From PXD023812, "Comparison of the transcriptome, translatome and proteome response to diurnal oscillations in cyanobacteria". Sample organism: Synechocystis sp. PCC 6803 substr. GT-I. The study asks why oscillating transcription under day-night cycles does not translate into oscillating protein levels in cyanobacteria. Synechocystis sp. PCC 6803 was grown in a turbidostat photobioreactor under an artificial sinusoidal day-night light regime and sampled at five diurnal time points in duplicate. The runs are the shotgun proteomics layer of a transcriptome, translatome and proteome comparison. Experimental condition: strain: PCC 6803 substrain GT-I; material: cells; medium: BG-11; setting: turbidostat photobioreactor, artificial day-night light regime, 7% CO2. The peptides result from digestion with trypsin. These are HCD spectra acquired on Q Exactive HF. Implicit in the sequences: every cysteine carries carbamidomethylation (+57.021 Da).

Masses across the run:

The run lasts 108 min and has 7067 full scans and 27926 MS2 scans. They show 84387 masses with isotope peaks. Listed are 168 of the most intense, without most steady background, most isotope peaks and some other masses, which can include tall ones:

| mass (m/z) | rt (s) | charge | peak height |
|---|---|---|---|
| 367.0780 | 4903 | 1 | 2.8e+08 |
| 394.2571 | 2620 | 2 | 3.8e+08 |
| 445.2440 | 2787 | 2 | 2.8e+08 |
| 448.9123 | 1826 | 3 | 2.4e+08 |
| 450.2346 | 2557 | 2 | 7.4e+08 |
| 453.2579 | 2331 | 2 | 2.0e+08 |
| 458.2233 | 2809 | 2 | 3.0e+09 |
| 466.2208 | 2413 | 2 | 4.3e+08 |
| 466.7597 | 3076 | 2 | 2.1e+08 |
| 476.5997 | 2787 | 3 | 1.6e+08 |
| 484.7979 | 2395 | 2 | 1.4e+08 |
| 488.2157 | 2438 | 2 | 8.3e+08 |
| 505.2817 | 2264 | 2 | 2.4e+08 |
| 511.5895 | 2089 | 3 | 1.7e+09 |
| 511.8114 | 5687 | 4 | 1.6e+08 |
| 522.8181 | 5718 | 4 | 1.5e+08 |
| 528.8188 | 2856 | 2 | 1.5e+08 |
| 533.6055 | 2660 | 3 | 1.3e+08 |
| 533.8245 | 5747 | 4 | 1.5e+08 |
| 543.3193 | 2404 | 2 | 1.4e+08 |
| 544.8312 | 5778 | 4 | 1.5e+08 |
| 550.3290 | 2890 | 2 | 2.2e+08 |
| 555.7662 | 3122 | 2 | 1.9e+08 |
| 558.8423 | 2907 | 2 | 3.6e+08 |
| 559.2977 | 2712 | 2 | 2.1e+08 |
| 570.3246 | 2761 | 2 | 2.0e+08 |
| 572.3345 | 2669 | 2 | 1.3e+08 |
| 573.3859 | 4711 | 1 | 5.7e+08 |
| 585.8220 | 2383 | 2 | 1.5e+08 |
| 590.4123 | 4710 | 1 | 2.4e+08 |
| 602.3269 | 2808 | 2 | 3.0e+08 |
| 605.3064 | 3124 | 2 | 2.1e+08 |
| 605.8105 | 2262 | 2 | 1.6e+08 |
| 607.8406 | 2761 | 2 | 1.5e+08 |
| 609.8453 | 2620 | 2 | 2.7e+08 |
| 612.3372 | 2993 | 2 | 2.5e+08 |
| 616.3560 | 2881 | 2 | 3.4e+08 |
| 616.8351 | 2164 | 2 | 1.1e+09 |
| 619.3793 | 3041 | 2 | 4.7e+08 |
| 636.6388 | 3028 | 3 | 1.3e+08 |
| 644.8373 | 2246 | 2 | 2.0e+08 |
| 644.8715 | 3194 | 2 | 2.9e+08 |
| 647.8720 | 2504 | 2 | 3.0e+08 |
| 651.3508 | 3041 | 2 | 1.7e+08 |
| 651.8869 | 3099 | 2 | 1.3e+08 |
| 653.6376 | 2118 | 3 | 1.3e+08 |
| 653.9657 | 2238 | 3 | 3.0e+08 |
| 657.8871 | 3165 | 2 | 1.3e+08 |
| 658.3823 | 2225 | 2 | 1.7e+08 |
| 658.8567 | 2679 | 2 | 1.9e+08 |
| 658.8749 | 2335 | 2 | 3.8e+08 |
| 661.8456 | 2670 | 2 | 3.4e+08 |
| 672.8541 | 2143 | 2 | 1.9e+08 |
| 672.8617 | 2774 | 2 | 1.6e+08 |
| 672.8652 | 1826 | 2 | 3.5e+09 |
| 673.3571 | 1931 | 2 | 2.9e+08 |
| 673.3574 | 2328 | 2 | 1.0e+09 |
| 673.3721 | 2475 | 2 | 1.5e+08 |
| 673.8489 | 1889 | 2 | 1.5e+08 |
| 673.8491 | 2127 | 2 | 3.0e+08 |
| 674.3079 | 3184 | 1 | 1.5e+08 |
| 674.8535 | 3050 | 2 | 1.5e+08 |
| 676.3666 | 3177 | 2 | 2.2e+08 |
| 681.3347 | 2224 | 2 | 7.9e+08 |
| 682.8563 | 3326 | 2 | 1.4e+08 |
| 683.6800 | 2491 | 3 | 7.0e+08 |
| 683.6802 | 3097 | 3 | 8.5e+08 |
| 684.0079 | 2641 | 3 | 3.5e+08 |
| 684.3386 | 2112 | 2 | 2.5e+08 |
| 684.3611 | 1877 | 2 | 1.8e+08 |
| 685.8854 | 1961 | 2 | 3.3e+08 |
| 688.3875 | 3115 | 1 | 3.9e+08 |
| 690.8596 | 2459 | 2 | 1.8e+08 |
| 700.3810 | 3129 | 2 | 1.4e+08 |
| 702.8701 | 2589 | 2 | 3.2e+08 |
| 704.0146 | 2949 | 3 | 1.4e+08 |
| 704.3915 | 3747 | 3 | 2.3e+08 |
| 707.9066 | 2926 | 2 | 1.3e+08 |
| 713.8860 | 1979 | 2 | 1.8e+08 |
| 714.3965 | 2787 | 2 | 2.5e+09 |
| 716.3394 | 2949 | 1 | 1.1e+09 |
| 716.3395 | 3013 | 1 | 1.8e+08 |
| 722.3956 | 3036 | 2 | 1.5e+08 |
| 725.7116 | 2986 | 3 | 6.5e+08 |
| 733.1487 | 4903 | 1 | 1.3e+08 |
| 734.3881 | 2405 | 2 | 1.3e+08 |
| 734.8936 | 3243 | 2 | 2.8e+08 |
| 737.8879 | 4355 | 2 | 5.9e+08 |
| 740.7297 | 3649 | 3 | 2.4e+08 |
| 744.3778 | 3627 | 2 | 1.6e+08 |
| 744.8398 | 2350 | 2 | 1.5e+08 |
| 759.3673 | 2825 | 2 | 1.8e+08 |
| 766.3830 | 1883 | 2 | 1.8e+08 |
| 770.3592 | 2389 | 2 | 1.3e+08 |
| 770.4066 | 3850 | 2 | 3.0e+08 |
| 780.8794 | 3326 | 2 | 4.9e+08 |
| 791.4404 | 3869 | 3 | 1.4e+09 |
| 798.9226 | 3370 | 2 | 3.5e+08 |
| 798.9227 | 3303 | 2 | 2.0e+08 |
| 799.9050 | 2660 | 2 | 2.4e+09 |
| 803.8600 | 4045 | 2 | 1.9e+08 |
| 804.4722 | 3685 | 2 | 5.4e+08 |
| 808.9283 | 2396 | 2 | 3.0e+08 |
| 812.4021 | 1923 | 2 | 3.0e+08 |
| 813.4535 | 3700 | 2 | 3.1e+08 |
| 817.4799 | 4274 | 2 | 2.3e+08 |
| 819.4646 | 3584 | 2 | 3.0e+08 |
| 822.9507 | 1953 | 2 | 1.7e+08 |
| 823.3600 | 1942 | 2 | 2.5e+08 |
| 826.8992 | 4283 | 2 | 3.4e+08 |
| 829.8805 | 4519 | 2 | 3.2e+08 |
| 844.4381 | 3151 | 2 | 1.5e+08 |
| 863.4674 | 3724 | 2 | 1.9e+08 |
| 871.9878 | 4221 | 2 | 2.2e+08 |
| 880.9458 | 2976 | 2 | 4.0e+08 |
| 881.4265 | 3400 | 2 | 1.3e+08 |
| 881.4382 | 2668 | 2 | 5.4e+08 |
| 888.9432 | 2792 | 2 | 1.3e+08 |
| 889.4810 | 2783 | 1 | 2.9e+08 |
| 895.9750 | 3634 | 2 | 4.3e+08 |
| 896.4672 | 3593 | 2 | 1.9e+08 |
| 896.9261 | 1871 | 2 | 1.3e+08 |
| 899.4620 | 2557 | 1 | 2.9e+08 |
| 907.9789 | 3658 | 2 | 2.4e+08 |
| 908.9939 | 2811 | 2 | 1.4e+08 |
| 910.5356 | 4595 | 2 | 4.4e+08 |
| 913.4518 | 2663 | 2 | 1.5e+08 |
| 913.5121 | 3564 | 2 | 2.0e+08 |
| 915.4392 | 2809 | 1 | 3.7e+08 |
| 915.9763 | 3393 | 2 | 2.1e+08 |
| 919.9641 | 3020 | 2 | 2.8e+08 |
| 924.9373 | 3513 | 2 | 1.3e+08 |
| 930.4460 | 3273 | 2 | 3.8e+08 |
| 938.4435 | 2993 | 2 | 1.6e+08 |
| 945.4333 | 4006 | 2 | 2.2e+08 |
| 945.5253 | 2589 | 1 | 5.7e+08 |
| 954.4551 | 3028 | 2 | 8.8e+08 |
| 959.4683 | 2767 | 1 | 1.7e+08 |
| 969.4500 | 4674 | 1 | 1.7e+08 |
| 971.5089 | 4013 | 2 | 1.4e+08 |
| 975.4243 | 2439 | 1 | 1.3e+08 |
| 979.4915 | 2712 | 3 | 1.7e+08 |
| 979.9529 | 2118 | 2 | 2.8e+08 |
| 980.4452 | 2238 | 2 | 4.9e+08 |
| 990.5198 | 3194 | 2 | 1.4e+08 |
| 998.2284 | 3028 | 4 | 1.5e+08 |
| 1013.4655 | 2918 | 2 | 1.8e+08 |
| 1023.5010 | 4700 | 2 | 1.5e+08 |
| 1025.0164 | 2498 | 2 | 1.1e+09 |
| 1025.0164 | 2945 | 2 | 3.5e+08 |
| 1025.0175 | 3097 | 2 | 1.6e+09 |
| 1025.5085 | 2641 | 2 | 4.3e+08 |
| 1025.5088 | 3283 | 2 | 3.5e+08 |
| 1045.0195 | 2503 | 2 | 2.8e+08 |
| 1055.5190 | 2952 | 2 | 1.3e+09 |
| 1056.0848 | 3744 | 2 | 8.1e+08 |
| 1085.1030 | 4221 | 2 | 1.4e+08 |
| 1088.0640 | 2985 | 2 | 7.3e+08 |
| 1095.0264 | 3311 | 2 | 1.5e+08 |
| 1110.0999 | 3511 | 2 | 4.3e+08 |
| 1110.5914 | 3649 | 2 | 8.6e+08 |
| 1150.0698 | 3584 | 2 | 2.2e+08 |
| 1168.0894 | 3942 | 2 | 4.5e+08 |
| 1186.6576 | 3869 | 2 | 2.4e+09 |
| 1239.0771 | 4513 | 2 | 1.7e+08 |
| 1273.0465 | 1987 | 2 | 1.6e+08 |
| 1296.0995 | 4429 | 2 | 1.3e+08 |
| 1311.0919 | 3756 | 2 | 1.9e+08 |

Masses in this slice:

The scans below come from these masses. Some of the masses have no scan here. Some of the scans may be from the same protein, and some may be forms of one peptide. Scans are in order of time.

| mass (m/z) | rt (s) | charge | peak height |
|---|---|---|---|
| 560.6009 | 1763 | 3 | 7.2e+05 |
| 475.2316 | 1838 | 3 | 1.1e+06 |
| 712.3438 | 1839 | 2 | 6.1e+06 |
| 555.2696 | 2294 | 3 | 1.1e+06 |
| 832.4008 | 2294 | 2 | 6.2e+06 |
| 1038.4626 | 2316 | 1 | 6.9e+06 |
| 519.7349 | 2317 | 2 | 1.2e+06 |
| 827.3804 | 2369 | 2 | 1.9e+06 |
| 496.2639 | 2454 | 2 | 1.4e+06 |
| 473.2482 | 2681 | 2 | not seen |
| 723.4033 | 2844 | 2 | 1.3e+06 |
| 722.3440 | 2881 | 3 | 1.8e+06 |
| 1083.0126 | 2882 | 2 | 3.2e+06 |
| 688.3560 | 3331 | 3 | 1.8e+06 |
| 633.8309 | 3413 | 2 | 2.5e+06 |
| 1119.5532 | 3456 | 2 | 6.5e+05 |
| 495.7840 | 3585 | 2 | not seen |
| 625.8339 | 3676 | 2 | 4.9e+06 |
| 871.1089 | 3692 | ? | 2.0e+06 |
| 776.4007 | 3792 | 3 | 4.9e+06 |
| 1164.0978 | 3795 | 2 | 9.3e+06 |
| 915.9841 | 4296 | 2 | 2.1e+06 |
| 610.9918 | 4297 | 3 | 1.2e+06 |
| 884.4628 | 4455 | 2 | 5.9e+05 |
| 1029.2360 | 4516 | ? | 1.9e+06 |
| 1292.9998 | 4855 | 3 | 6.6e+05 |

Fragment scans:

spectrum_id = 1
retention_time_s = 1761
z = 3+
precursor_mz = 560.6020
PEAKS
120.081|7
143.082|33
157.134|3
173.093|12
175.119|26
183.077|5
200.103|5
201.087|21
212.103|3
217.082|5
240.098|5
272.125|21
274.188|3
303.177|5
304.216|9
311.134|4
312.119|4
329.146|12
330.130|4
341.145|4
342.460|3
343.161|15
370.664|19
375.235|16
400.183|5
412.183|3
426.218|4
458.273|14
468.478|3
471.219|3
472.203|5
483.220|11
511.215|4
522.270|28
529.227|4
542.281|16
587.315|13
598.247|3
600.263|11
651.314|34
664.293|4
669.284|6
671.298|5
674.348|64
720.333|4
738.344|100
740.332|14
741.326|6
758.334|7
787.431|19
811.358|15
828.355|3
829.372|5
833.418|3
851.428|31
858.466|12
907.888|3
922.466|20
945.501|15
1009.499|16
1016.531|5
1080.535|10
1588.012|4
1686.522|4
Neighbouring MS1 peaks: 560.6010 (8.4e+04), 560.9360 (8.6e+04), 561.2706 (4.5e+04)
Marked peaks: [(175.119, "y1 +R"), (274.188, "y2 +V"), (375.235, "y3 +T"), (522.270, "y4 +M(+15.99)"), (651.314, "y5 +E"), (738.344, "y6 +S"), (851.428, "y7 +L"), (426.218, "y7^2"), (922.466, "y8 +A"), (1009.499, "y9 +S"), (1080.535, "y10 +A"), (143.082, "b2 +AA"), (272.125, "b3 +E"), (343.161, "b4 +A"), (472.203, "b5 +E"), (600.263, "b6 +Q"), (671.298, "b7 +A"), (758.334, "b8 +S"), (829.372, "b9 +A"), (458.273, "y4-CH4SO"), (587.315, "y5-CH4SO"), (674.348, "y6-CH4SO"), (720.333, "y6-H2O"), (787.431, "y7-CH4SO"), (833.418, "y7-H2O"), (858.466, "y8-CH4SO"), (945.501, "y9-CH4SO"), (1016.531, "y10-CH4SO"), (811.358, "b9-H2O"), (173.093, "internal AE-CO"), (183.077, "internal AE-H2O"), (200.103, "internal QA"), (201.087, "internal AE"), (217.082, "internal SE"), (311.134, "internal AEQ-H2O"), (312.119, "internal EAE-H2O"), (329.146, "internal AEQ"), (330.130, "internal EAE"), (400.183, "internal AEQA")]
Interpretation: AAEAEQASALSEM(+15.99)TVR
Confidence: very high, 99%

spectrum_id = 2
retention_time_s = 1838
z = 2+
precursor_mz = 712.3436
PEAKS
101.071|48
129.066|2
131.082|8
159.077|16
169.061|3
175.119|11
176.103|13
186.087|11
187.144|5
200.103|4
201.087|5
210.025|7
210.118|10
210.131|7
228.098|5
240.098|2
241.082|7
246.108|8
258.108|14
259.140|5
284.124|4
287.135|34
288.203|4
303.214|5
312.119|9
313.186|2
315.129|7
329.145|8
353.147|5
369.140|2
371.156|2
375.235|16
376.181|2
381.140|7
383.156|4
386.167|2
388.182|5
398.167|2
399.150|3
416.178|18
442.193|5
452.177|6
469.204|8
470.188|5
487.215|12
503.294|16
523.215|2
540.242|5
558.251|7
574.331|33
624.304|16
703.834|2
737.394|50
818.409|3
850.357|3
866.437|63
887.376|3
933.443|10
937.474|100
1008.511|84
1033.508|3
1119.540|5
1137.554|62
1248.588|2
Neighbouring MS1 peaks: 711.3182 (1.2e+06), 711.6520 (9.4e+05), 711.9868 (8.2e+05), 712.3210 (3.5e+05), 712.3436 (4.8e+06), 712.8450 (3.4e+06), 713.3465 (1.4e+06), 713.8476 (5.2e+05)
Marked peaks: [(175.119, "y1 +R"), (288.203, "y2 +L"), (375.235, "y3 +S"), (503.294, "y4 +Q"), (574.331, "y5 +A"), (737.394, "y6 +Y"), (866.437, "y7 +E"), (937.474, "y8 +A"), (1008.511, "y9 +A"), (1137.554, "y10 +E"), (159.077, "b2 +TG"), (287.135, "b3 +Q"), (416.178, "b4 +E"), (487.215, "b5 +A"), (558.251, "b6 +A"), (850.357, "b8 +EY"), (1119.540, "y10-H2O"), (1248.588, "y11-NH3"), (624.304, "y11-H2O^2"), (398.167, "b4-H2O"), (399.150, "b4-NH3"), (469.204, "b5-H2O"), (470.188, "b5-NH3"), (540.242, "b6-H2O"), (131.082, "a2"), (259.140, "a3"), (388.182, "a4"), (703.834, "precursor-NH3^2"), (186.087, "internal GQ"), (200.103, "internal AQ"), (201.087, "internal EA"), (240.098, "internal QE-H2O"), (258.108, "internal QE"), (315.129, "internal GQE"), (329.145, "internal QEA"), (386.167, "internal GQEA"), (101.071, "imm. Q")]
Interpretation: TGQEAAEYAQSLR
Confidence: very high, 99%

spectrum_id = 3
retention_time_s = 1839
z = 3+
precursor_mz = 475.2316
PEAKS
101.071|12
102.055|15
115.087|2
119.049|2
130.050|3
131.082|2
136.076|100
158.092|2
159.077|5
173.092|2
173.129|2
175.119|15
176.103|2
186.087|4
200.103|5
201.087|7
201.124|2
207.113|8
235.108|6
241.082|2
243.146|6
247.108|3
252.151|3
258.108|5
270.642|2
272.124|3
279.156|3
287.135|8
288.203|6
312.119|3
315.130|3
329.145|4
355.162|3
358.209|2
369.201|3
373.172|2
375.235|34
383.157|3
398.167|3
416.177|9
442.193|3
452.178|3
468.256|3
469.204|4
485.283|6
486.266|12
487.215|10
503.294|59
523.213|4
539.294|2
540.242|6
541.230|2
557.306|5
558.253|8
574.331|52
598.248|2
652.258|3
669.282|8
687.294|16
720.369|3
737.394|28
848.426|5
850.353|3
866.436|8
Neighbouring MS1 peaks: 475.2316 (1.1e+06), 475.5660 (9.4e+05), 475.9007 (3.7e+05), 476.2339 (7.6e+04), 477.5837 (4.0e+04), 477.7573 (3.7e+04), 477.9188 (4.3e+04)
The same neutral mass as scan 2, at another charge and at about the same time. Shared peaks include that scan's b8, y1, y2, y3, y4, y5, y6 and y7.
Marked peaks: [(175.119, "y1 +R"), (288.203, "y2 +L"), (375.235, "y3 +S"), (503.294, "y4 +Q"), (252.151, "y4^2"), (574.331, "y5 +A"), (737.394, "y6 +Y"), (369.201, "y6^2"), (866.436, "y7 +E"), (159.077, "b2 +TG"), (287.135, "b3 +Q"), (416.177, "b4 +E"), (487.215, "b5 +A"), (558.253, "b6 +A"), (687.294, "b7 +E"), (850.353, "b8 +Y"), (158.092, "y1-NH3"), (358.209, "y3-NH3"), (485.283, "y4-H2O"), (486.266, "y4-NH3"), (243.146, "y4-H2O^2"), (557.306, "y5-NH3"), (279.156, "y5-NH3^2"), (720.369, "y6-NH3"), (848.426, "y7-H2O"), (398.167, "b4-H2O"), (469.204, "b5-H2O"), (540.242, "b6-H2O"), (541.230, "b6-NH3"), (669.282, "b7-H2O"), (131.082, "a2"), (173.092, "internal EA-CO"), (173.129, "internal SL-CO"), (186.087, "internal GQ"), (200.103, "internal AQ"), (201.087, "internal EA"), (201.124, "internal SL"), (207.113, "internal YA-CO"), (235.108, "internal YA"), (258.108, "internal QE"), (272.124, "internal EAA"), (315.130, "internal GQE"), (329.145, "internal QEA"), (101.071, "imm. Q"), (102.055, "imm. E"), (136.076, "imm. Y")]
Interpretation: TGQEAAEYAQSLR
Confidence: very high, 99%

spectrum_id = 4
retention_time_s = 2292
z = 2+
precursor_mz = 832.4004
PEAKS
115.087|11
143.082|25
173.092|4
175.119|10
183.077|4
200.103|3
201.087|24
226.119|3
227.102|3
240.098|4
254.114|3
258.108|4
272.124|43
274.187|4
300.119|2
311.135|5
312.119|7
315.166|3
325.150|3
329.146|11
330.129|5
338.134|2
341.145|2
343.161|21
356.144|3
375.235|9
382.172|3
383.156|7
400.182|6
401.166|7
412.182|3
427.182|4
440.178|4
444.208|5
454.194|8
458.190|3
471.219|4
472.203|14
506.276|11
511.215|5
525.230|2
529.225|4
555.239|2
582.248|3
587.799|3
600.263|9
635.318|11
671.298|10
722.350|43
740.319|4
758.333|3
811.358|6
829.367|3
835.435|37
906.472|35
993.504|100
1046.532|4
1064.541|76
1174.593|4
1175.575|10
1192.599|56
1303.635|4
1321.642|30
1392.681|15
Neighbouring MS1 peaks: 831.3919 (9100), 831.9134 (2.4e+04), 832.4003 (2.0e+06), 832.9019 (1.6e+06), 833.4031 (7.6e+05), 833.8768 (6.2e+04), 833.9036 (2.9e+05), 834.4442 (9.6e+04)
Relative to scan 1, the neutral mass is about 16.00 Da lighter. Recurring here: that scan's b5, b6, b7, b8, b9, y1, y2 and y3. Moved by the same mass: that scan's y4 to 506.276, y5 to 635.318, y6 to 722.350, y7 to 835.435, y8 to 906.472.
Marked peaks: [(175.119, "y1 +R"), (274.187, "y2 +V"), (375.235, "y3 +T"), (506.276, "y4 +M"), (635.318, "y5 +E"), (722.350, "y6 +S"), (835.435, "y7 +L"), (906.472, "y8 +A"), (993.504, "y9 +S"), (1064.541, "y10 +A"), (1192.599, "y11 +Q"), (1321.642, "y12 +E"), (1392.681, "y13 +A"), (143.082, "b2 +AA"), (272.124, "b3 +E"), (343.161, "b4 +A"), (472.203, "b5 +E"), (600.263, "b6 +Q"), (671.298, "b7 +A"), (758.333, "b8 +S"), (829.367, "b9 +A"), (1046.532, "y10-H2O"), (1174.593, "y11-H2O"), (1175.575, "y11-NH3"), (587.799, "y11-H2O^2"), (1303.635, "y12-H2O"), (254.114, "b3-H2O"), (325.150, "b4-H2O"), (454.194, "b5-H2O"), (582.248, "b6-H2O"), (740.319, "b8-H2O"), (811.358, "b9-H2O"), (115.087, "a2"), (315.166, "a4"), (444.208, "a5"), (173.092, "internal AE-CO"), (183.077, "internal AE-H2O"), (200.103, "internal QA"), (201.087, "internal AE"), (240.098, "internal EQ-H2O"), (258.108, "internal EQ"), (311.135, "internal AEQ-H2O"), (312.119, "internal EAE-H2O"), (329.146, "internal AEQ"), (330.129, "internal EAE"), (400.182, "internal AEQA"), (401.166, "internal AEAE"), (458.190, "internal EAEQ")]
Interpretation: AAEAEQASALSEMTVR
Confidence: very high, 99%

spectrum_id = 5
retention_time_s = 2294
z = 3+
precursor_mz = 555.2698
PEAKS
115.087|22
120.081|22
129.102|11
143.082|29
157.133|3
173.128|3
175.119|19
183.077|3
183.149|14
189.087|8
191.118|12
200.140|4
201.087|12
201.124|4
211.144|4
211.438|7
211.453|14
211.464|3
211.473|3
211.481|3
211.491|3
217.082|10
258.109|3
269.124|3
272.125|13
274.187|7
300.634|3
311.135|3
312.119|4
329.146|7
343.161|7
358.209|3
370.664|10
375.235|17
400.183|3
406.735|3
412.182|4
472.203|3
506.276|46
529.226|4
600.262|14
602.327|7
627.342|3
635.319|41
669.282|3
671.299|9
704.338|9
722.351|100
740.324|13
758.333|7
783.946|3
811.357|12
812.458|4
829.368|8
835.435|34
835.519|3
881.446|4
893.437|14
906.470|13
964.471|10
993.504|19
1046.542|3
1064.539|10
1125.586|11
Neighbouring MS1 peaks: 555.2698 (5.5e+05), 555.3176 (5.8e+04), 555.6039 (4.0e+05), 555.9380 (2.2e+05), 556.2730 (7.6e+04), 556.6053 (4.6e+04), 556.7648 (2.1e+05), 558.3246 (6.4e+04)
The same neutral mass as scan 4, in a different charge state and at about the same time. Recurring here: scan 4's y3, y4, y5, y6, y7, y8, y9 and y10.
Marked peaks: [(175.119, "y1 +R"), (274.187, "y2 +V"), (375.235, "y3 +T"), (506.276, "y4 +M"), (635.319, "y5 +E"), (722.351, "y6 +S"), (835.435, "y7 +L"), (906.470, "y8 +A"), (993.504, "y9 +S"), (1064.539, "y10 +A"), (143.082, "b2 +AA"), (272.125, "b3 +E"), (343.161, "b4 +A"), (472.203, "b5 +E"), (600.262, "b6 +Q"), (671.299, "b7 +A"), (758.333, "b8 +S"), (829.368, "b9 +A"), (358.209, "y3-NH3"), (704.338, "y6-H2O"), (740.324, "b8-H2O"), (811.357, "b9-H2O"), (115.087, "a2"), (173.128, "internal LS-CO"), (183.077, "internal AE-H2O"), (189.087, "internal SE-CO"), (201.087, "internal AE"), (201.124, "internal LS"), (217.082, "internal SE"), (258.109, "internal EQ"), (311.135, "internal AEQ-H2O"), (329.146, "internal AEQ"), (400.183, "internal AEQA")]
Interpretation: AAEAEQASALSEMTVR
Confidence: very high, 99%

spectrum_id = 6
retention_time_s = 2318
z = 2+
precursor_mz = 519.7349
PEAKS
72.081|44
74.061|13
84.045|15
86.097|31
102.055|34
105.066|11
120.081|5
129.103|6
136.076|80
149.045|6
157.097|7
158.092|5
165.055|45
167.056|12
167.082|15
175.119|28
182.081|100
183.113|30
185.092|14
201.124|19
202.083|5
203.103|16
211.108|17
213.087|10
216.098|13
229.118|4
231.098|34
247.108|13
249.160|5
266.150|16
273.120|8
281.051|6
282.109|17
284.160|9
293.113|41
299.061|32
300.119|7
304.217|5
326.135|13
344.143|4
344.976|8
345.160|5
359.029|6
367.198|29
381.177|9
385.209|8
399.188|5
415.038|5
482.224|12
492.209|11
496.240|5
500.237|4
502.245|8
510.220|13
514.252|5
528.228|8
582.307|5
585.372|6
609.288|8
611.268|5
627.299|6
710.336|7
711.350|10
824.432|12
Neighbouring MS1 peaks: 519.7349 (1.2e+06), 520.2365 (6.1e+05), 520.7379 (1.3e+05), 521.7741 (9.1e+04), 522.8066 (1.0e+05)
Marked peaks: [(182.081, "y1 +Y"), (229.118, "b2 +EV"), (344.143, "b3 +D"), (528.228, "b5 +PS"), (627.299, "b6 +V"), (293.113, "y2-H2O"), (211.108, "b2-H2O"), (326.135, "b3-H2O"), (510.220, "b5-H2O"), (609.288, "b6-H2O"), (710.336, "b7-H2O"), (102.055, "a1"), (201.124, "a2"), (500.237, "a5"), (157.097, "internal PS-CO"), (167.082, "internal PS-H2O"), (185.092, "internal PS"), (203.103, "internal TE-CO"), (213.087, "internal DP"), (231.098, "internal TE"), (266.150, "internal PSV-H2O"), (282.109, "internal DPS-H2O"), (284.160, "internal PSV"), (300.119, "internal DPS"), (385.209, "internal PSVT"), (399.188, "internal VDPS"), (514.252, "internal PSVTE"), (72.081, "imm. V"), (74.061, "imm. T"), (84.045, "imm. E-H2O"), (136.076, "imm. Y")]
Interpretation: EVDPSVTEY
Confidence: very high, 99%

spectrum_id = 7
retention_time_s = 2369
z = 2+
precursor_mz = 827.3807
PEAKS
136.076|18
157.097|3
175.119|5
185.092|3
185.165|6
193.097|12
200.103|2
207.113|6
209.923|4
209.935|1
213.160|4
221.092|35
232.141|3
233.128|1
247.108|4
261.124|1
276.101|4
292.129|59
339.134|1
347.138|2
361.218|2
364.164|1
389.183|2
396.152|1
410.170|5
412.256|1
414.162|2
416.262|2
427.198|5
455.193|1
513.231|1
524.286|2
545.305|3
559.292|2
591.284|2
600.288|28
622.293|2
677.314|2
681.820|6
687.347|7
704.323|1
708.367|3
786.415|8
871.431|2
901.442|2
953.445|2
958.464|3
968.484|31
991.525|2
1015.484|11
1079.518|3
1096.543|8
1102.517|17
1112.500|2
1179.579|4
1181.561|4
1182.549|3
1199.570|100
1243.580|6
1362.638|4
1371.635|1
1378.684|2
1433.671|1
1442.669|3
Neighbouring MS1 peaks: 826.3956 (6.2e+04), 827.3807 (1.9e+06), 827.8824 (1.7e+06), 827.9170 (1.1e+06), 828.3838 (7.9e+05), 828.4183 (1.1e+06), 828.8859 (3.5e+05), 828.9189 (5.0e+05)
Marked peaks: [(175.119, "y1 +R"), (361.218, "y3 +SV"), (524.286, "y4 +Y"), (687.347, "y5 +Y"), (786.415, "y6 +V"), (901.442, "y7 +D"), (958.464, "y8 +G"), (1015.484, "y9 +G"), (1102.517, "y10 +S"), (1199.570, "y11 +P"), (600.288, "y11^2"), (1362.638, "y12 +Y"), (681.820, "y12^2"), (1433.671, "y13 +A"), (221.092, "b2 +GY"), (292.129, "b3 +A"), (455.193, "b4 +Y"), (1181.561, "y11-H2O"), (1182.549, "y11-NH3"), (591.284, "y11-H2O^2"), (193.097, "a2"), (427.198, "a4"), (157.097, "internal PS-CO"), (185.092, "internal PS"), (233.128, "internal YP-CO"), (261.124, "internal YP"), (414.162, "internal PSGGD"), (513.231, "internal VYYS"), (136.076, "imm. Y")]
Interpretation: GYAYPSGGDVYYSVR
Confidence: very high, 99%
Looks chimeric with: LVAQM(+15.99)QPYYEALGR (2+, m/z 827.92): b2 213.160, y2 232.141, b4 412.256, y4 416.262, y5 545.305, b5 559.292, y6 708.367, y7 871.431, y8 968.484, y9 1096.543, y10 1243.580, y11 1371.635, y12 1442.669

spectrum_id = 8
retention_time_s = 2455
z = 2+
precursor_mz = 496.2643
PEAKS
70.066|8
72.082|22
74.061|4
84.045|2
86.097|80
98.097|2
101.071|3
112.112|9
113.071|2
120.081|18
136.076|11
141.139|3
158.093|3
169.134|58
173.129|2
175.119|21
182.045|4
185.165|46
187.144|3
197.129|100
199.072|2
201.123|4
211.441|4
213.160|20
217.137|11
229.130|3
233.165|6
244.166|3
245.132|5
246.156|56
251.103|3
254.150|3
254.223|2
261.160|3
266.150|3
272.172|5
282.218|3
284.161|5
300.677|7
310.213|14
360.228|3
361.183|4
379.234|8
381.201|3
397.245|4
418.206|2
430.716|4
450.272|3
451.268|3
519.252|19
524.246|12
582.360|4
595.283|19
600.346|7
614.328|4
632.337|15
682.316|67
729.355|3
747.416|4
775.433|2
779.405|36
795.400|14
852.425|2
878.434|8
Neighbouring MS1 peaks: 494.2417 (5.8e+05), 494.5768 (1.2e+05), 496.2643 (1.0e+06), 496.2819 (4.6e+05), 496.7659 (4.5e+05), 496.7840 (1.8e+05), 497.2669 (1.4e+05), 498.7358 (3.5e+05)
Marked peaks: [(175.119, "y1 +R"), (246.156, "y2 +A"), (361.183, "y3 +D"), (524.246, "y4 +Y"), (595.283, "y5 +A"), (682.316, "y6 +S"), (795.400, "y7 +L"), (852.425, "y8 +G"), (197.129, "b2 +(+26.02)-LG"), (310.213, "b3 +L"), (397.245, "b4 +S"), (158.093, "y1-NH3"), (229.130, "y2-NH3"), (418.206, "y8-NH3^2"), (379.234, "b4-H2O"), (450.272, "b5-H2O"), (112.112, "a1"), (169.134, "a2"), (282.218, "a3"), (173.129, "internal LS-CO"), (201.123, "internal LS"), (86.097, "imm. L/I"), (136.076, "imm. Y")]
Interpretation: (+26.02)-LGLSAYDAR
Confidence: high, 85%

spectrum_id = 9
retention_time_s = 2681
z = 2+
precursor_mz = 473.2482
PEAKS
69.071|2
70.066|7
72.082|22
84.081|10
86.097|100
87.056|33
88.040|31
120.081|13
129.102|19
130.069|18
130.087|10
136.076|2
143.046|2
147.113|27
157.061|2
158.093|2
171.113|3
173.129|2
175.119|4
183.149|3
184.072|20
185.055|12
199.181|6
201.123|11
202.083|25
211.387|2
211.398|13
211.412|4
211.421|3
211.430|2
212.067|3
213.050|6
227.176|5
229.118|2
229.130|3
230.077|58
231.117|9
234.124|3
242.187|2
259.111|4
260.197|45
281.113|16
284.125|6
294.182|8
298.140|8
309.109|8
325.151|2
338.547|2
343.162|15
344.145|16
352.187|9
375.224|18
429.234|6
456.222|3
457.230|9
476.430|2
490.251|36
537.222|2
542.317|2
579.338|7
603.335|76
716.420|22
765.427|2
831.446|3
Marked peaks: [(147.113, "y1 +K"), (260.197, "y2 +L"), (375.224, "y3 +D"), (490.251, "y4 +D"), (603.335, "y5 +L"), (716.420, "y6 +I"), (831.446, "y7 +D"), (230.077, "b2 +ND"), (343.162, "b3 +I"), (129.102, "y1-H2O"), (130.087, "y1-NH3"), (242.187, "y2-H2O"), (212.067, "b2-H2O"), (213.050, "b2-NH3"), (325.151, "b3-H2O"), (87.056, "a1"), (202.083, "a2"), (199.181, "internal IL-CO"), (201.123, "internal DI-CO"), (227.176, "internal IL"), (229.118, "internal DI"), (344.145, "internal LDD"), (457.230, "internal DILD"), (84.081, "imm. K-NH3"), (86.097, "imm. L/I"), (88.040, "imm. D")]
Interpretation: NDILDDLK
Confidence: very high, 99%

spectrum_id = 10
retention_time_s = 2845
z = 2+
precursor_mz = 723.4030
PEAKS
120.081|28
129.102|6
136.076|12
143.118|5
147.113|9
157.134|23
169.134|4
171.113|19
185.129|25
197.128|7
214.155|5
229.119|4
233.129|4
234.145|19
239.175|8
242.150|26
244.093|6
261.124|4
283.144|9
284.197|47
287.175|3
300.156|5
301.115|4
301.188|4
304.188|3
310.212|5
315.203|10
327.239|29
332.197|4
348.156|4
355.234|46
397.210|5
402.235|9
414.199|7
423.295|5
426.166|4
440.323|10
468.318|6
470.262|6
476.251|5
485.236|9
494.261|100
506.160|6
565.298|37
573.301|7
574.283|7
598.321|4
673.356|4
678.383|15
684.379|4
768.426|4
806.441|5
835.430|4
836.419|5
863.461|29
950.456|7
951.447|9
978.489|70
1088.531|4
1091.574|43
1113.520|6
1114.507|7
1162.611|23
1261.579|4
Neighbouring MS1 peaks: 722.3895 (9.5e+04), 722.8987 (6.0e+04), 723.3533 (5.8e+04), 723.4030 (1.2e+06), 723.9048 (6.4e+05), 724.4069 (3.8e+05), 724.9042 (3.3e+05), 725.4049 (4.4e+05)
Marked peaks: [(147.113, "y1 +K"), (234.145, "y2 +S"), (397.210, "y3 +Y"), (494.261, "y4 +P"), (565.298, "y5 +A"), (678.383, "y6 +I"), (806.441, "y7 +Q"), (863.461, "y8 +G"), (978.489, "y9 +N(+0.98)"), (1091.574, "y10 +I"), (1162.611, "y11 +A"), (171.113, "b2 +LG"), (284.197, "b3 +L"), (355.234, "b4 +A"), (468.318, "b5 +I"), (768.426, "b8 +N(+0.98)GQ"), (129.102, "y1-H2O"), (476.251, "y4-H2O"), (573.301, "y11-NH3^2"), (143.118, "a2"), (327.239, "a4"), (440.323, "a5"), (157.134, "internal LA-CO"), (185.129, "internal LA"), (214.155, "internal QI-CO"), (229.119, "internal IN(+0.98)"), (233.129, "internal PY-CO"), (242.150, "internal QI"), (261.124, "internal PY"), (300.156, "internal AIN(+0.98)"), (301.115, "internal N(+0.98)GQ"), (348.156, "internal PYS"), (414.199, "internal IN(+0.98)GQ"), (136.076, "imm. Y")]
Interpretation: LGLAIN(+0.98)GQIAPYSK
Confidence: very high, 99%

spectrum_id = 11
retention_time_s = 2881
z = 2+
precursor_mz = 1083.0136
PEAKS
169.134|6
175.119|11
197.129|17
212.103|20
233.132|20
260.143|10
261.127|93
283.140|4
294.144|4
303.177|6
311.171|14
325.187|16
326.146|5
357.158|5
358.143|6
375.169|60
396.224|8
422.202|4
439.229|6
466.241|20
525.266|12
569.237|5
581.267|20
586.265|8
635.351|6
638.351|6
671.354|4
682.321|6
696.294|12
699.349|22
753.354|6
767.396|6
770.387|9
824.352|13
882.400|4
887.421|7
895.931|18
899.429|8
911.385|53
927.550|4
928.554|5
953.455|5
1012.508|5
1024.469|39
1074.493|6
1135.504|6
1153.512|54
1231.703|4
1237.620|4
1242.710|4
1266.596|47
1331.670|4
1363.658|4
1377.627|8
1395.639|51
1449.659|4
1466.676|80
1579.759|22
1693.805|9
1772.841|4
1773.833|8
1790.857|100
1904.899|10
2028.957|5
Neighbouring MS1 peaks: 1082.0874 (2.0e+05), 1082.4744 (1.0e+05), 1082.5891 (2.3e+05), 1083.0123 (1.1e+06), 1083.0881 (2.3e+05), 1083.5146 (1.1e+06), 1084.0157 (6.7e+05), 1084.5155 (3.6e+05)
Marked peaks: [(175.119, "y1 +R"), (303.177, "y2 +Q"), (466.241, "y3 +Y"), (581.267, "y4 +D"), (696.294, "y5 +D"), (824.352, "y6 +Q"), (911.385, "y7 +S"), (1024.469, "y8 +L"), (1153.512, "y9 +E"), (1266.596, "y10 +I"), (1395.639, "y11 +E"), (1466.676, "y12 +A"), (1579.759, "y13 +L"), (1693.805, "y14 +N"), (1790.857, "y15 +P"), (895.931, "y15^2"), (1904.899, "y16 +N"), (261.127, "b2 +M(+15.99)L"), (375.169, "b3 +N"), (586.265, "b5 +PN"), (699.349, "b6 +L"), (770.387, "b7 +A"), (899.429, "b8 +E"), (1012.508, "b9 +I"), (1135.504, "y9-H2O"), (1377.627, "y11-H2O"), (1449.659, "y12-NH3"), (1772.841, "y15-H2O"), (1773.833, "y15-NH3"), (887.421, "y15-NH3^2"), (197.129, "b2-CH4SO"), (311.171, "b3-CH4SO"), (357.158, "b3-H2O"), (358.143, "b3-NH3"), (569.237, "b5-NH3"), (635.351, "b6-CH4SO"), (682.321, "b6-NH3"), (753.354, "b7-NH3"), (882.400, "b8-NH3"), (1237.620, "b11-NH3"), (233.132, "a2"), (671.354, "a6"), (1074.493, "precursor-NH3^2"), (212.103, "internal NP"), (325.187, "internal LNP"), (326.146, "internal NPN"), (396.224, "internal PNLA"), (439.229, "internal LNPN"), (525.266, "internal PNLAE"), (638.351, "internal PNLAEI")]
Interpretation: M(+15.99)LNPNLAEIELSQDDYQR
Confidence: very high, 99%

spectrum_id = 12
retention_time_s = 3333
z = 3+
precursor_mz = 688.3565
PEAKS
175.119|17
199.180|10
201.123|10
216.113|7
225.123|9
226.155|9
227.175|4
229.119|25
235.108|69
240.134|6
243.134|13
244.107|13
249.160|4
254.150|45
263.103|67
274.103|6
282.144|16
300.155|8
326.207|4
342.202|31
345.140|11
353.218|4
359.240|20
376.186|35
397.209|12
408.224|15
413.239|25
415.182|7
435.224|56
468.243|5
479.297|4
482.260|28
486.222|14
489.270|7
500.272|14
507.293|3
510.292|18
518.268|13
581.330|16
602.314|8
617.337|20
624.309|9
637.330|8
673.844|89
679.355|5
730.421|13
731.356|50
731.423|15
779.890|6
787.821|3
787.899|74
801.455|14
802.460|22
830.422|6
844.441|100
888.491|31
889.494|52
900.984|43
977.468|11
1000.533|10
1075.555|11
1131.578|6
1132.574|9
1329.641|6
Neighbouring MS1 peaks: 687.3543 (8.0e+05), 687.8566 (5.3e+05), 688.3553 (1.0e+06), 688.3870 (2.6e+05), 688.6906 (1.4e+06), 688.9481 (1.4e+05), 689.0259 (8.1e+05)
Marked peaks: [(175.119, "y1 +R"), (359.240, "y3 +IA"), (637.330, "y5 +YD"), (977.468, "y8 +PNE"), (624.309, "y10^2 +RN"), (673.844, "y11^2 +V"), (731.356, "y12^2 +D"), (787.899, "y13^2 +L"), (844.441, "y14^2 +L"), (900.984, "y15^2 +I"), (263.103, "b2 +DF"), (376.186, "b3 +I"), (489.270, "b4 +L"), (235.108, "a2"), (199.180, "internal IL-CO"), (201.123, "internal LD-CO"), (227.175, "internal IL"), (229.119, "internal LD"), (300.155, "internal DIA"), (342.202, "internal LLD")]
Interpretation: DFILLDVRNPNEYDIAR
Confidence: very high, 99%

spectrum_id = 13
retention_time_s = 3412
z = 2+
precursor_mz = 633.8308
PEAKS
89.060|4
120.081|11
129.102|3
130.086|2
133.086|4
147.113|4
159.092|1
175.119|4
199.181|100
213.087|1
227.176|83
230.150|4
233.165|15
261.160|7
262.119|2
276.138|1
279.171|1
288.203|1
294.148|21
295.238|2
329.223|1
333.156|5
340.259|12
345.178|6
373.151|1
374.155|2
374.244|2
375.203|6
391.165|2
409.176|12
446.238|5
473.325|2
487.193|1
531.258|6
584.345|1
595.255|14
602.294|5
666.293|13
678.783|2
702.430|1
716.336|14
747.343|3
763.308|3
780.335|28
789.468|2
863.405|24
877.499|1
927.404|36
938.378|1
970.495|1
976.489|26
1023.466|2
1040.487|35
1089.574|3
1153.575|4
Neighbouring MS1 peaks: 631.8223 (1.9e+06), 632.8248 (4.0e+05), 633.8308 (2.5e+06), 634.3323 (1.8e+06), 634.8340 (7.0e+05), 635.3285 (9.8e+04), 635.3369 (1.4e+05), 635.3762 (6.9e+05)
Marked peaks: [(147.113, "y1 +K"), (294.148, "y2 +M(+15.99)"), (409.176, "y3 +D"), (595.255, "y4 +W"), (666.293, "y5 +A"), (780.335, "y6 +N"), (927.404, "y7 +F"), (1040.487, "y8 +L"), (1153.575, "y9 +L"), (227.176, "b2 +LL"), (340.259, "b3 +L"), (129.102, "y1-H2O"), (130.086, "y1-NH3"), (230.150, "y2-CH4SO"), (276.138, "y2-H2O"), (345.178, "y3-CH4SO"), (391.165, "y3-H2O"), (531.258, "y4-CH4SO"), (602.294, "y5-CH4SO"), (716.336, "y6-CH4SO"), (763.308, "y6-NH3"), (863.405, "y7-CH4SO"), (976.489, "y8-CH4SO"), (1023.466, "y8-NH3"), (1089.574, "y9-CH4SO"), (584.345, "b5-NH3"), (199.181, "a2"), (233.165, "internal LF-CO"), (261.160, "internal LF"), (262.119, "internal FN"), (333.156, "internal FNA"), (373.151, "internal AWD"), (374.244, "internal LLF"), (375.203, "internal LFN"), (446.238, "internal LFNA"), (487.193, "internal NAWD"), (120.081, "imm. F"), (159.092, "imm. W")]
Interpretation: LLLFNAWDM(+15.99)K
Confidence: very high, 99%

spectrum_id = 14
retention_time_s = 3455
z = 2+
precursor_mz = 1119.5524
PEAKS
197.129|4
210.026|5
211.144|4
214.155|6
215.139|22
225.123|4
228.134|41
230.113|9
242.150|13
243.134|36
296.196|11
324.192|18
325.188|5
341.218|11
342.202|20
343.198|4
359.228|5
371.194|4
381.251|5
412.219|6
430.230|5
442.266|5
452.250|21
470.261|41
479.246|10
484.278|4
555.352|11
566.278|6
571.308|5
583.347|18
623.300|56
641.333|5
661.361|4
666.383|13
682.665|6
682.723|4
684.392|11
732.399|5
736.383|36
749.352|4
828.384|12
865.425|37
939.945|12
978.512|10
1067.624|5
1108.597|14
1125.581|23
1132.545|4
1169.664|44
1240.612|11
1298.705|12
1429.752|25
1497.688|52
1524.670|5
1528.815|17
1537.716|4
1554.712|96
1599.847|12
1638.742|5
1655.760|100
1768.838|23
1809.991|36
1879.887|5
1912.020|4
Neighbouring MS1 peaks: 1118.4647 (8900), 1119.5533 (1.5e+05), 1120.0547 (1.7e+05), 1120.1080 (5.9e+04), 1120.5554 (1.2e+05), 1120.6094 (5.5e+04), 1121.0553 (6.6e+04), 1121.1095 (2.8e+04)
Marked peaks: [(479.246, "y5"), (566.278, "y6 +S"), (623.300, "y7 +G"), (736.383, "y8 +L"), (865.425, "y9 +E"), (978.512, "y10 +I"), (1125.581, "y11 +F"), (1240.612, "y12 +D"), (1497.688, "y14 +PC"), (749.352, "y14^2"), (1554.712, "y15 +G"), (1655.760, "y16 +T"), (828.384, "y16^2"), (1768.838, "y17 +I"), (243.134, "b2 +EL"), (342.202, "b3 +V"), (470.261, "b4 +Q"), (583.347, "b5 +I"), (684.392, "b6 +T"), (1638.742, "y16-NH3"), (1879.887, "y18-NH3"), (939.945, "y18-H2O^2"), (225.123, "b2-H2O"), (324.192, "b3-H2O"), (452.250, "b4-H2O"), (666.383, "b6-H2O"), (215.139, "a2"), (442.266, "a4"), (555.352, "a5"), (214.155, "internal QI-CO"), (228.134, "internal VQ"), (242.150, "internal QI"), (325.188, "internal QIT-H2O"), (341.218, "internal LVQ"), (343.198, "internal QIT")]
Interpretation: ELVQITGPCDFIELGSGSSTK
Confidence: very high, 99%

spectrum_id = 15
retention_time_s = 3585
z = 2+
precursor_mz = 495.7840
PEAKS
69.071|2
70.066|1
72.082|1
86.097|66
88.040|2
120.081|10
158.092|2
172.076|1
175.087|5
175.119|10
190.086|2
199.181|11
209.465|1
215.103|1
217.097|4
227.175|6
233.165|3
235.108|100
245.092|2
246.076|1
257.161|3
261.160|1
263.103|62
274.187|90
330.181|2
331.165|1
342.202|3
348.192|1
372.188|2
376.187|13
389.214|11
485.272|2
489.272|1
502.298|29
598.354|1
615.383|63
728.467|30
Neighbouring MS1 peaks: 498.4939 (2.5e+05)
Relative to scan 12, the neutral mass is about 1072.49 Da lighter. The peaks in common include that scan's b2, b3, b4 and y1.
Marked peaks: [(175.119, "y1 +R"), (274.187, "y2 +V"), (389.214, "y3 +D"), (502.298, "y4 +L"), (615.383, "y5 +L"), (728.467, "y6 +I"), (263.103, "b2 +DF"), (376.187, "b3 +I"), (489.272, "b4 +L"), (158.092, "y1-NH3"), (257.161, "y2-NH3"), (372.188, "y3-NH3"), (485.272, "y4-NH3"), (598.354, "y5-NH3"), (245.092, "b2-H2O"), (88.040, "a1"), (235.108, "a2"), (348.192, "a3"), (199.181, "internal IL-CO"), (215.103, "internal DV"), (227.175, "internal IL"), (233.165, "internal FI-CO"), (261.160, "internal FI"), (342.202, "internal LLD"), (72.082, "imm. V"), (86.097, "imm. L/I"), (120.081, "imm. F")]
Interpretation: DFILLDVR
Confidence: very high, 99%

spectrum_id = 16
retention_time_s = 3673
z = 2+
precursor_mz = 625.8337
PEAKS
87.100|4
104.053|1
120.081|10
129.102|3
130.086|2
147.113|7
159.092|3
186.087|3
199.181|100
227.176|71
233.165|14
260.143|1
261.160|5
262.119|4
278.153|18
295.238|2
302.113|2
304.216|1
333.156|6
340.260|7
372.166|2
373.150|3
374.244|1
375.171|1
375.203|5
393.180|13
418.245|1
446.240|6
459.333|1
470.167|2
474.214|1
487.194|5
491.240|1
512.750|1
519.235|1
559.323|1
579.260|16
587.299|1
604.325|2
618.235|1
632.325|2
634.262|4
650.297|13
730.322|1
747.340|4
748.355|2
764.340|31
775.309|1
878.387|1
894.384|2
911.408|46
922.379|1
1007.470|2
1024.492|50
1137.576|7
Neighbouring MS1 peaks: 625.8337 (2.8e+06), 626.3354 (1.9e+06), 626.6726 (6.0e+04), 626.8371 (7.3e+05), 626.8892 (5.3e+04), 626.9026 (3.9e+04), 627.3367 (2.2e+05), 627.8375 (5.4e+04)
Relative to scan 13, this peptide measures about 15.99 Da lighter. Shared peaks include that scan's b2, b3 and y1. Moved by the same mass: that scan's y2 to 278.153, y3 to 393.180, y4 to 579.260, y5 to 650.297, y6 to 764.340.
Marked peaks: [(147.113, "y1 +K"), (278.153, "y2 +M"), (393.180, "y3 +D"), (579.260, "y4 +W"), (650.297, "y5 +A"), (764.340, "y6 +N"), (911.408, "y7 +F"), (1024.492, "y8 +L"), (512.750, "y8^2"), (1137.576, "y9 +L"), (227.176, "b2 +LL"), (340.260, "b3 +L"), (129.102, "y1-H2O"), (130.086, "y1-NH3"), (260.143, "y2-H2O"), (375.171, "y3-H2O"), (894.384, "y7-NH3"), (1007.470, "y8-NH3"), (199.181, "a2"), (186.087, "internal NA"), (233.165, "internal LF-CO"), (261.160, "internal LF"), (262.119, "internal FN"), (302.113, "internal WD"), (333.156, "internal FNA"), (372.166, "internal NAW"), (373.150, "internal AWD"), (374.244, "internal LLF"), (375.203, "internal LFN"), (446.240, "internal LFNA"), (487.194, "internal NAWD"), (519.235, "internal FNAW"), (104.053, "imm. M"), (120.081, "imm. F"), (159.092, "imm. W")]
Interpretation: LLLFNAWDMK
Confidence: very high, 99%

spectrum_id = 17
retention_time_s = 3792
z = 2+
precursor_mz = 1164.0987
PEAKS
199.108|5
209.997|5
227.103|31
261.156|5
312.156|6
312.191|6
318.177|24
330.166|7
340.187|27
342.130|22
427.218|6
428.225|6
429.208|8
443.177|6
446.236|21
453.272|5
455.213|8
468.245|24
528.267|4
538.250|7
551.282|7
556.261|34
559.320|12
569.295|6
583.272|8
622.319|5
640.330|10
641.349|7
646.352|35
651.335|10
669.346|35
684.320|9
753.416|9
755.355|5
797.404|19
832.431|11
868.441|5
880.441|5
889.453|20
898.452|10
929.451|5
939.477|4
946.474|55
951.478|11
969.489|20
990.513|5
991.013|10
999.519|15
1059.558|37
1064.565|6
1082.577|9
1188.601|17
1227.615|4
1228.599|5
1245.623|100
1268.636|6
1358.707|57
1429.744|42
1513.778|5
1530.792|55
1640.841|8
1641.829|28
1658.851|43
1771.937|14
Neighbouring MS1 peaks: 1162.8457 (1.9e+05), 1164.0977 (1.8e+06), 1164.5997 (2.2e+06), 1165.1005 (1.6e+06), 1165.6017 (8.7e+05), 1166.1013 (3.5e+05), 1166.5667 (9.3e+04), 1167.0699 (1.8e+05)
Marked peaks: [(261.156, "y2 +NK"), (318.177, "y3 +G"), (446.236, "y4 +Q"), (559.320, "y5 +L"), (646.352, "y6 +S"), (832.431, "y7 +W"), (889.453, "y8 +G"), (946.474, "y9 +G"), (1059.558, "y10 +L"), (1188.601, "y11 +E"), (1245.623, "y12 +G"), (1358.707, "y13 +L"), (1429.744, "y14 +A"), (1530.792, "y15 +T"), (1658.851, "y16 +Q"), (1771.937, "y17 +I"), (999.519, "y19^2 +PE"), (330.166, "b3 +LTD"), (427.218, "b4 +P"), (556.261, "b5 +E"), (669.346, "b6 +I"), (797.404, "b7 +Q"), (898.452, "b8 +T"), (969.489, "b9 +A"), (1082.577, "b10 +L"), (1268.636, "b12 +GE"), (428.225, "y4-H2O"), (429.208, "y4-NH3"), (929.451, "y9-NH3"), (1227.615, "y12-H2O"), (1228.599, "y12-NH3"), (1513.778, "y15-NH3"), (1640.841, "y16-H2O"), (1641.829, "y16-NH3"), (990.513, "y19-H2O^2"), (991.013, "y19-NH3^2"), (312.156, "b3-H2O"), (538.250, "b5-H2O"), (651.335, "b6-H2O"), (880.441, "b8-H2O"), (951.478, "b9-H2O"), (1064.565, "b10-H2O"), (528.267, "a5"), (641.349, "a6"), (199.108, "internal PE-CO"), (227.103, "internal PE"), (340.187, "internal PEI"), (342.130, "internal DPE"), (443.177, "internal TDPE"), (455.213, "internal DPEI"), (468.245, "internal PEIQ"), (569.295, "internal PEIQT"), (640.330, "internal PEIQTA")]
Interpretation: LTDPEIQTALGELGGWSLQGNK
Confidence: very high, 99%

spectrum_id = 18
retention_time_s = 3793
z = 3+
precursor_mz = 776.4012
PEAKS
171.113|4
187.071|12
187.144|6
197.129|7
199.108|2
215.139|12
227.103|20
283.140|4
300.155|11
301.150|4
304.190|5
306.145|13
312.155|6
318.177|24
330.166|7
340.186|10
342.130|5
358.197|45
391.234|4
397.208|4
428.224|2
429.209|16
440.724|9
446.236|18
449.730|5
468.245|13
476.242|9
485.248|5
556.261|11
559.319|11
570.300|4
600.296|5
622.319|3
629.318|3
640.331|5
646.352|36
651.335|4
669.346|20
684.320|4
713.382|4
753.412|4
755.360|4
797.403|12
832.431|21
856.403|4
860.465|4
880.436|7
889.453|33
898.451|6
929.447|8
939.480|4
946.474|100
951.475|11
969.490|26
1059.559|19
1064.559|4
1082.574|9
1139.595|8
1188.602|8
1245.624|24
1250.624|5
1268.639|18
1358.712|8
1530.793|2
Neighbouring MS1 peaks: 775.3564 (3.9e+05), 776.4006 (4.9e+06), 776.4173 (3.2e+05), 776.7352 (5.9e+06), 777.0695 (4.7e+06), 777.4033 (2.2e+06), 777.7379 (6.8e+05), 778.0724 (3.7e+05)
Same neutral mass as scan 17, in a different charge state and at about the same time. Shared peaks include that scan's y7, y8, y9, y10, y11, y12, y13 and y15.
Marked peaks: [(318.177, "y3 +GNK"), (446.236, "y4 +Q"), (559.319, "y5 +L"), (646.352, "y6 +S"), (832.431, "y7 +W"), (889.453, "y8 +G"), (946.474, "y9 +G"), (1059.559, "y10 +L"), (1188.602, "y11 +E"), (1245.624, "y12 +G"), (1358.712, "y13 +L"), (1530.793, "y15 +TA"), (215.139, "b2 +LT"), (330.166, "b3 +D"), (556.261, "b5 +PE"), (669.346, "b6 +I"), (797.403, "b7 +Q"), (898.451, "b8 +T"), (969.490, "b9 +A"), (1082.574, "b10 +L"), (1139.595, "b11 +G"), (1268.639, "b12 +E"), (301.150, "y3-NH3"), (428.224, "y4-H2O"), (429.209, "y4-NH3"), (929.447, "y9-NH3"), (197.129, "b2-H2O"), (312.155, "b3-H2O"), (651.335, "b6-H2O"), (880.436, "b8-H2O"), (951.475, "b9-H2O"), (1064.559, "b10-H2O"), (1250.624, "b12-H2O"), (187.144, "a2"), (171.113, "internal LG"), (187.071, "internal GE"), (199.108, "internal PE-CO"), (227.103, "internal PE"), (300.155, "internal LGE"), (340.186, "internal PEI"), (342.130, "internal DPE"), (468.245, "internal PEIQ"), (640.331, "internal PEIQTA")]
Interpretation: LTDPEIQTALGELGGWSLQGNK
Confidence: very high, 99%

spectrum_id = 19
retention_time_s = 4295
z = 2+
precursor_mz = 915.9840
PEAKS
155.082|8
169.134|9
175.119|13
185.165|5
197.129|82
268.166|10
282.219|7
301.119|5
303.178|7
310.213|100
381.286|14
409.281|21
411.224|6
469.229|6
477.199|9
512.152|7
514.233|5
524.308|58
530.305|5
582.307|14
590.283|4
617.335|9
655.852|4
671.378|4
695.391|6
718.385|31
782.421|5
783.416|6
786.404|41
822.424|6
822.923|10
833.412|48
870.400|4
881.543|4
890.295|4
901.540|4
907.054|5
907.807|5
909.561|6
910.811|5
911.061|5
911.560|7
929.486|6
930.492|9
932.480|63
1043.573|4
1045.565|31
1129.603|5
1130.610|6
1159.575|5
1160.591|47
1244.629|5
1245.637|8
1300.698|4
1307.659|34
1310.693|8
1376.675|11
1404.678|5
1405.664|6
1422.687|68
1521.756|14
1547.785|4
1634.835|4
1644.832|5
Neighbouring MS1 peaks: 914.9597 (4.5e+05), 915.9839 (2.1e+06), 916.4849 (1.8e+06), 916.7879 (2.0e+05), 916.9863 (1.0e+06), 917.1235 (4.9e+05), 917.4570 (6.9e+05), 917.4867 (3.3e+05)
Marked peaks: [(175.119, "y1 +R"), (303.178, "y2 +Q"), (530.305, "y4 +NL"), (617.335, "y5 +S"), (718.385, "y6 +T"), (833.412, "y7 +D"), (932.480, "y8 +V"), (1045.565, "y9 +I"), (1160.591, "y10 +D"), (1307.659, "y11 +F"), (1422.687, "y12 +D"), (1521.756, "y13 +V"), (1634.835, "y14 +L"), (197.129, "b2 +(+26.02)-IG"), (310.213, "b3 +L"), (409.281, "b4 +V"), (524.308, "b5 +D"), (671.378, "b6 +F"), (786.404, "b7 +D"), (1404.678, "y12-H2O"), (1405.664, "y12-NH3"), (169.134, "a2"), (282.219, "a3"), (381.286, "a4"), (477.199, "internal VDFD")]
Interpretation: (+26.02)-IGLVDFDIVDTSNLQR
Confidence: high, 90%

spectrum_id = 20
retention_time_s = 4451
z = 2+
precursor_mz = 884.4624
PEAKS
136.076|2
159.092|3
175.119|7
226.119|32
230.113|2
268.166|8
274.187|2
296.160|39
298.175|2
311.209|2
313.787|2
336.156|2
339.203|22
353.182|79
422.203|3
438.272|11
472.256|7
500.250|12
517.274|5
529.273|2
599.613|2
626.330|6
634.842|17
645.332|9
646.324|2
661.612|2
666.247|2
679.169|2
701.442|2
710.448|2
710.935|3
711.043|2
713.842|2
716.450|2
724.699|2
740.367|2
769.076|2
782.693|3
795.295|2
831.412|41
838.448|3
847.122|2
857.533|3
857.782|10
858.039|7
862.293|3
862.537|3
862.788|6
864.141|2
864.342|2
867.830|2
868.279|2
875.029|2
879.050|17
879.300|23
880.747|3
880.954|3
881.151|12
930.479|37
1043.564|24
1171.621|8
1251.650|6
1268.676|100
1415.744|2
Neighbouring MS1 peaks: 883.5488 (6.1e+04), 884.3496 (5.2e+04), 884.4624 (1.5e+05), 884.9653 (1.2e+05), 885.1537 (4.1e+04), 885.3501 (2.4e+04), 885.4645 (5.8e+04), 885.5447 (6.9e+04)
Marked peaks: none made
Interpretation: not identified

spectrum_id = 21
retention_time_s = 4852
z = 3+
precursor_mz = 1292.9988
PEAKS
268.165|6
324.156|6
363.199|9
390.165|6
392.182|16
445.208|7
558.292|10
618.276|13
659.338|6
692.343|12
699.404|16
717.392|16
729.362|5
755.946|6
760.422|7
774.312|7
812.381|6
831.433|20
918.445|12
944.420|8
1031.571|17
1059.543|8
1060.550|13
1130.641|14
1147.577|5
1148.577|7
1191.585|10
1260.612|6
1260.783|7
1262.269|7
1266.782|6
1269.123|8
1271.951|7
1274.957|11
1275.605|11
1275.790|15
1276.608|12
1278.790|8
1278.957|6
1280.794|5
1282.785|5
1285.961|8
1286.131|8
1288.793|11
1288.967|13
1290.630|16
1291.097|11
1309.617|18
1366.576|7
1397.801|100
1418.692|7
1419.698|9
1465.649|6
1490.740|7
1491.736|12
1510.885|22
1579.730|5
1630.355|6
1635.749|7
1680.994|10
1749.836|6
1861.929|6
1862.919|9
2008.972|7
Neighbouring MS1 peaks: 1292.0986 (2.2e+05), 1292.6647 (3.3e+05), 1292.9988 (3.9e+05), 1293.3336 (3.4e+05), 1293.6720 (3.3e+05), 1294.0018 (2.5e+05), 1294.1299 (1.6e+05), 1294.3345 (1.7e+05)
Marked peaks: [(760.422, "y7"), (1031.571, "y10 +GTI"), (1130.641, "y11 +V"), (1397.801, "y14 +PGI"), (699.404, "y14^2"), (1510.885, "y15 +L"), (755.946, "y15^2"), (1680.994, "y17 +GI"), (392.182, "b3 +DLY"), (618.276, "b5 +PE"), (812.381, "b7 +PP"), (1309.617, "b12"), (268.165, "internal LPG"), (324.156, "internal PEP"), (390.165, "internal YPE")]
Interpretation: DLYPEPPPPGM(+15.99)VPSCSEGGVLGILPGIVGTIQATEALK isolated at M+1
Confidence: moderate, 80%
Competing matches: DLYPEPPPP(+15.99)GMVPSCSEGGVLGILPGIVGTIQATEALK isolated at M+1 (very low, 5%)

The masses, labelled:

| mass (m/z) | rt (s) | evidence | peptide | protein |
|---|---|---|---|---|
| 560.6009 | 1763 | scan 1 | AAEAEQASALSEM(+15.99)TVR | moeB |
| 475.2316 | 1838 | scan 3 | TGQEAAEYAQSLR | gatB |
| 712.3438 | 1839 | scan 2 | TGQEAAEYAQSLR | gatB |
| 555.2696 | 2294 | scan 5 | AAEAEQASALSEMTVR | moeB |
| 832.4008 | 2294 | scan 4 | AAEAEQASALSEMTVR | moeB |
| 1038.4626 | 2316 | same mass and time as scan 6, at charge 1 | EVDPSVTEY | moeB |
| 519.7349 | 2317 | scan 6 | EVDPSVTEY | moeB |
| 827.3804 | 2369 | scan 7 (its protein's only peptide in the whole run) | GYAYPSGGDVYYSVR | cysS (rests on one peptide) |
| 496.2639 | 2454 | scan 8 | (+26.02)-LGLSAYDAR | gatB |
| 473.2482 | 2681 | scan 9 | NDILDDLK | Slr1535 protein (P73420) |
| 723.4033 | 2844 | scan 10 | LGLAIN(+0.98)GQIAPYSK | gatB |
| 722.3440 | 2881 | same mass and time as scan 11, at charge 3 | M(+15.99)LNPNLAEIELSQDDYQR | moeB |
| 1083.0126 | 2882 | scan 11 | M(+15.99)LNPNLAEIELSQDDYQR | moeB |
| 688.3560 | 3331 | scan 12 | DFILLDVRNPNEYDIAR | moeB |
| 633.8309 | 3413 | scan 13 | LLLFNAWDM(+15.99)K | moeB |
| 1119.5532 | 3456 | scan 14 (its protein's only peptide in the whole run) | ELVQITGPCDFIELGSGSSTK | Slr0865 protein (P73759) (rests on one peptide) |
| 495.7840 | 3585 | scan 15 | DFILLDVR | moeB |
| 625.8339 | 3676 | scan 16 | LLLFNAWDMK | moeB |
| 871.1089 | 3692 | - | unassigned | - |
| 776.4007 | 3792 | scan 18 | LTDPEIQTALGELGGWSLQGNK | ssl2296 |
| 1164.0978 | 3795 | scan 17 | LTDPEIQTALGELGGWSLQGNK | ssl2296 |
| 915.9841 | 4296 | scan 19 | (+26.02)-IGLVDFDIVDTSNLQR | moeB |
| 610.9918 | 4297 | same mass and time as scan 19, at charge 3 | (+26.02)-IGLVDFDIVDTSNLQR | moeB |
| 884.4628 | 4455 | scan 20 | unassigned | - |
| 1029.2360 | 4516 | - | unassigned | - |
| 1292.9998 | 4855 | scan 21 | DLYPEPPPPGM(+15.99)VPSCSEGGVLGILPGIVGTIQATEALK isolated at M+1 (site uncertain) | moeB |

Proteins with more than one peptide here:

- Scans 1, 4, 5, 6, 11, 12, 13, 15, 16, 19 and 21: 8 peptides of Probable adenylyltransferase/sulfurtransferase MoeZ (moeB, P74344). These scans cover residues 1-18, 65-80, 181-218, 231-240, 272-287, 299-315 and 384-392 of its 392 residues.
- Scans 2, 3, 8 and 10: 3 peptides of Aspartyl/glutamyl-tRNA(Asn/Gln) amidotransferase subunit B (gatB, P74215). These scans cover residues 69-82, 179-191 and 327-335 of its 495 residues.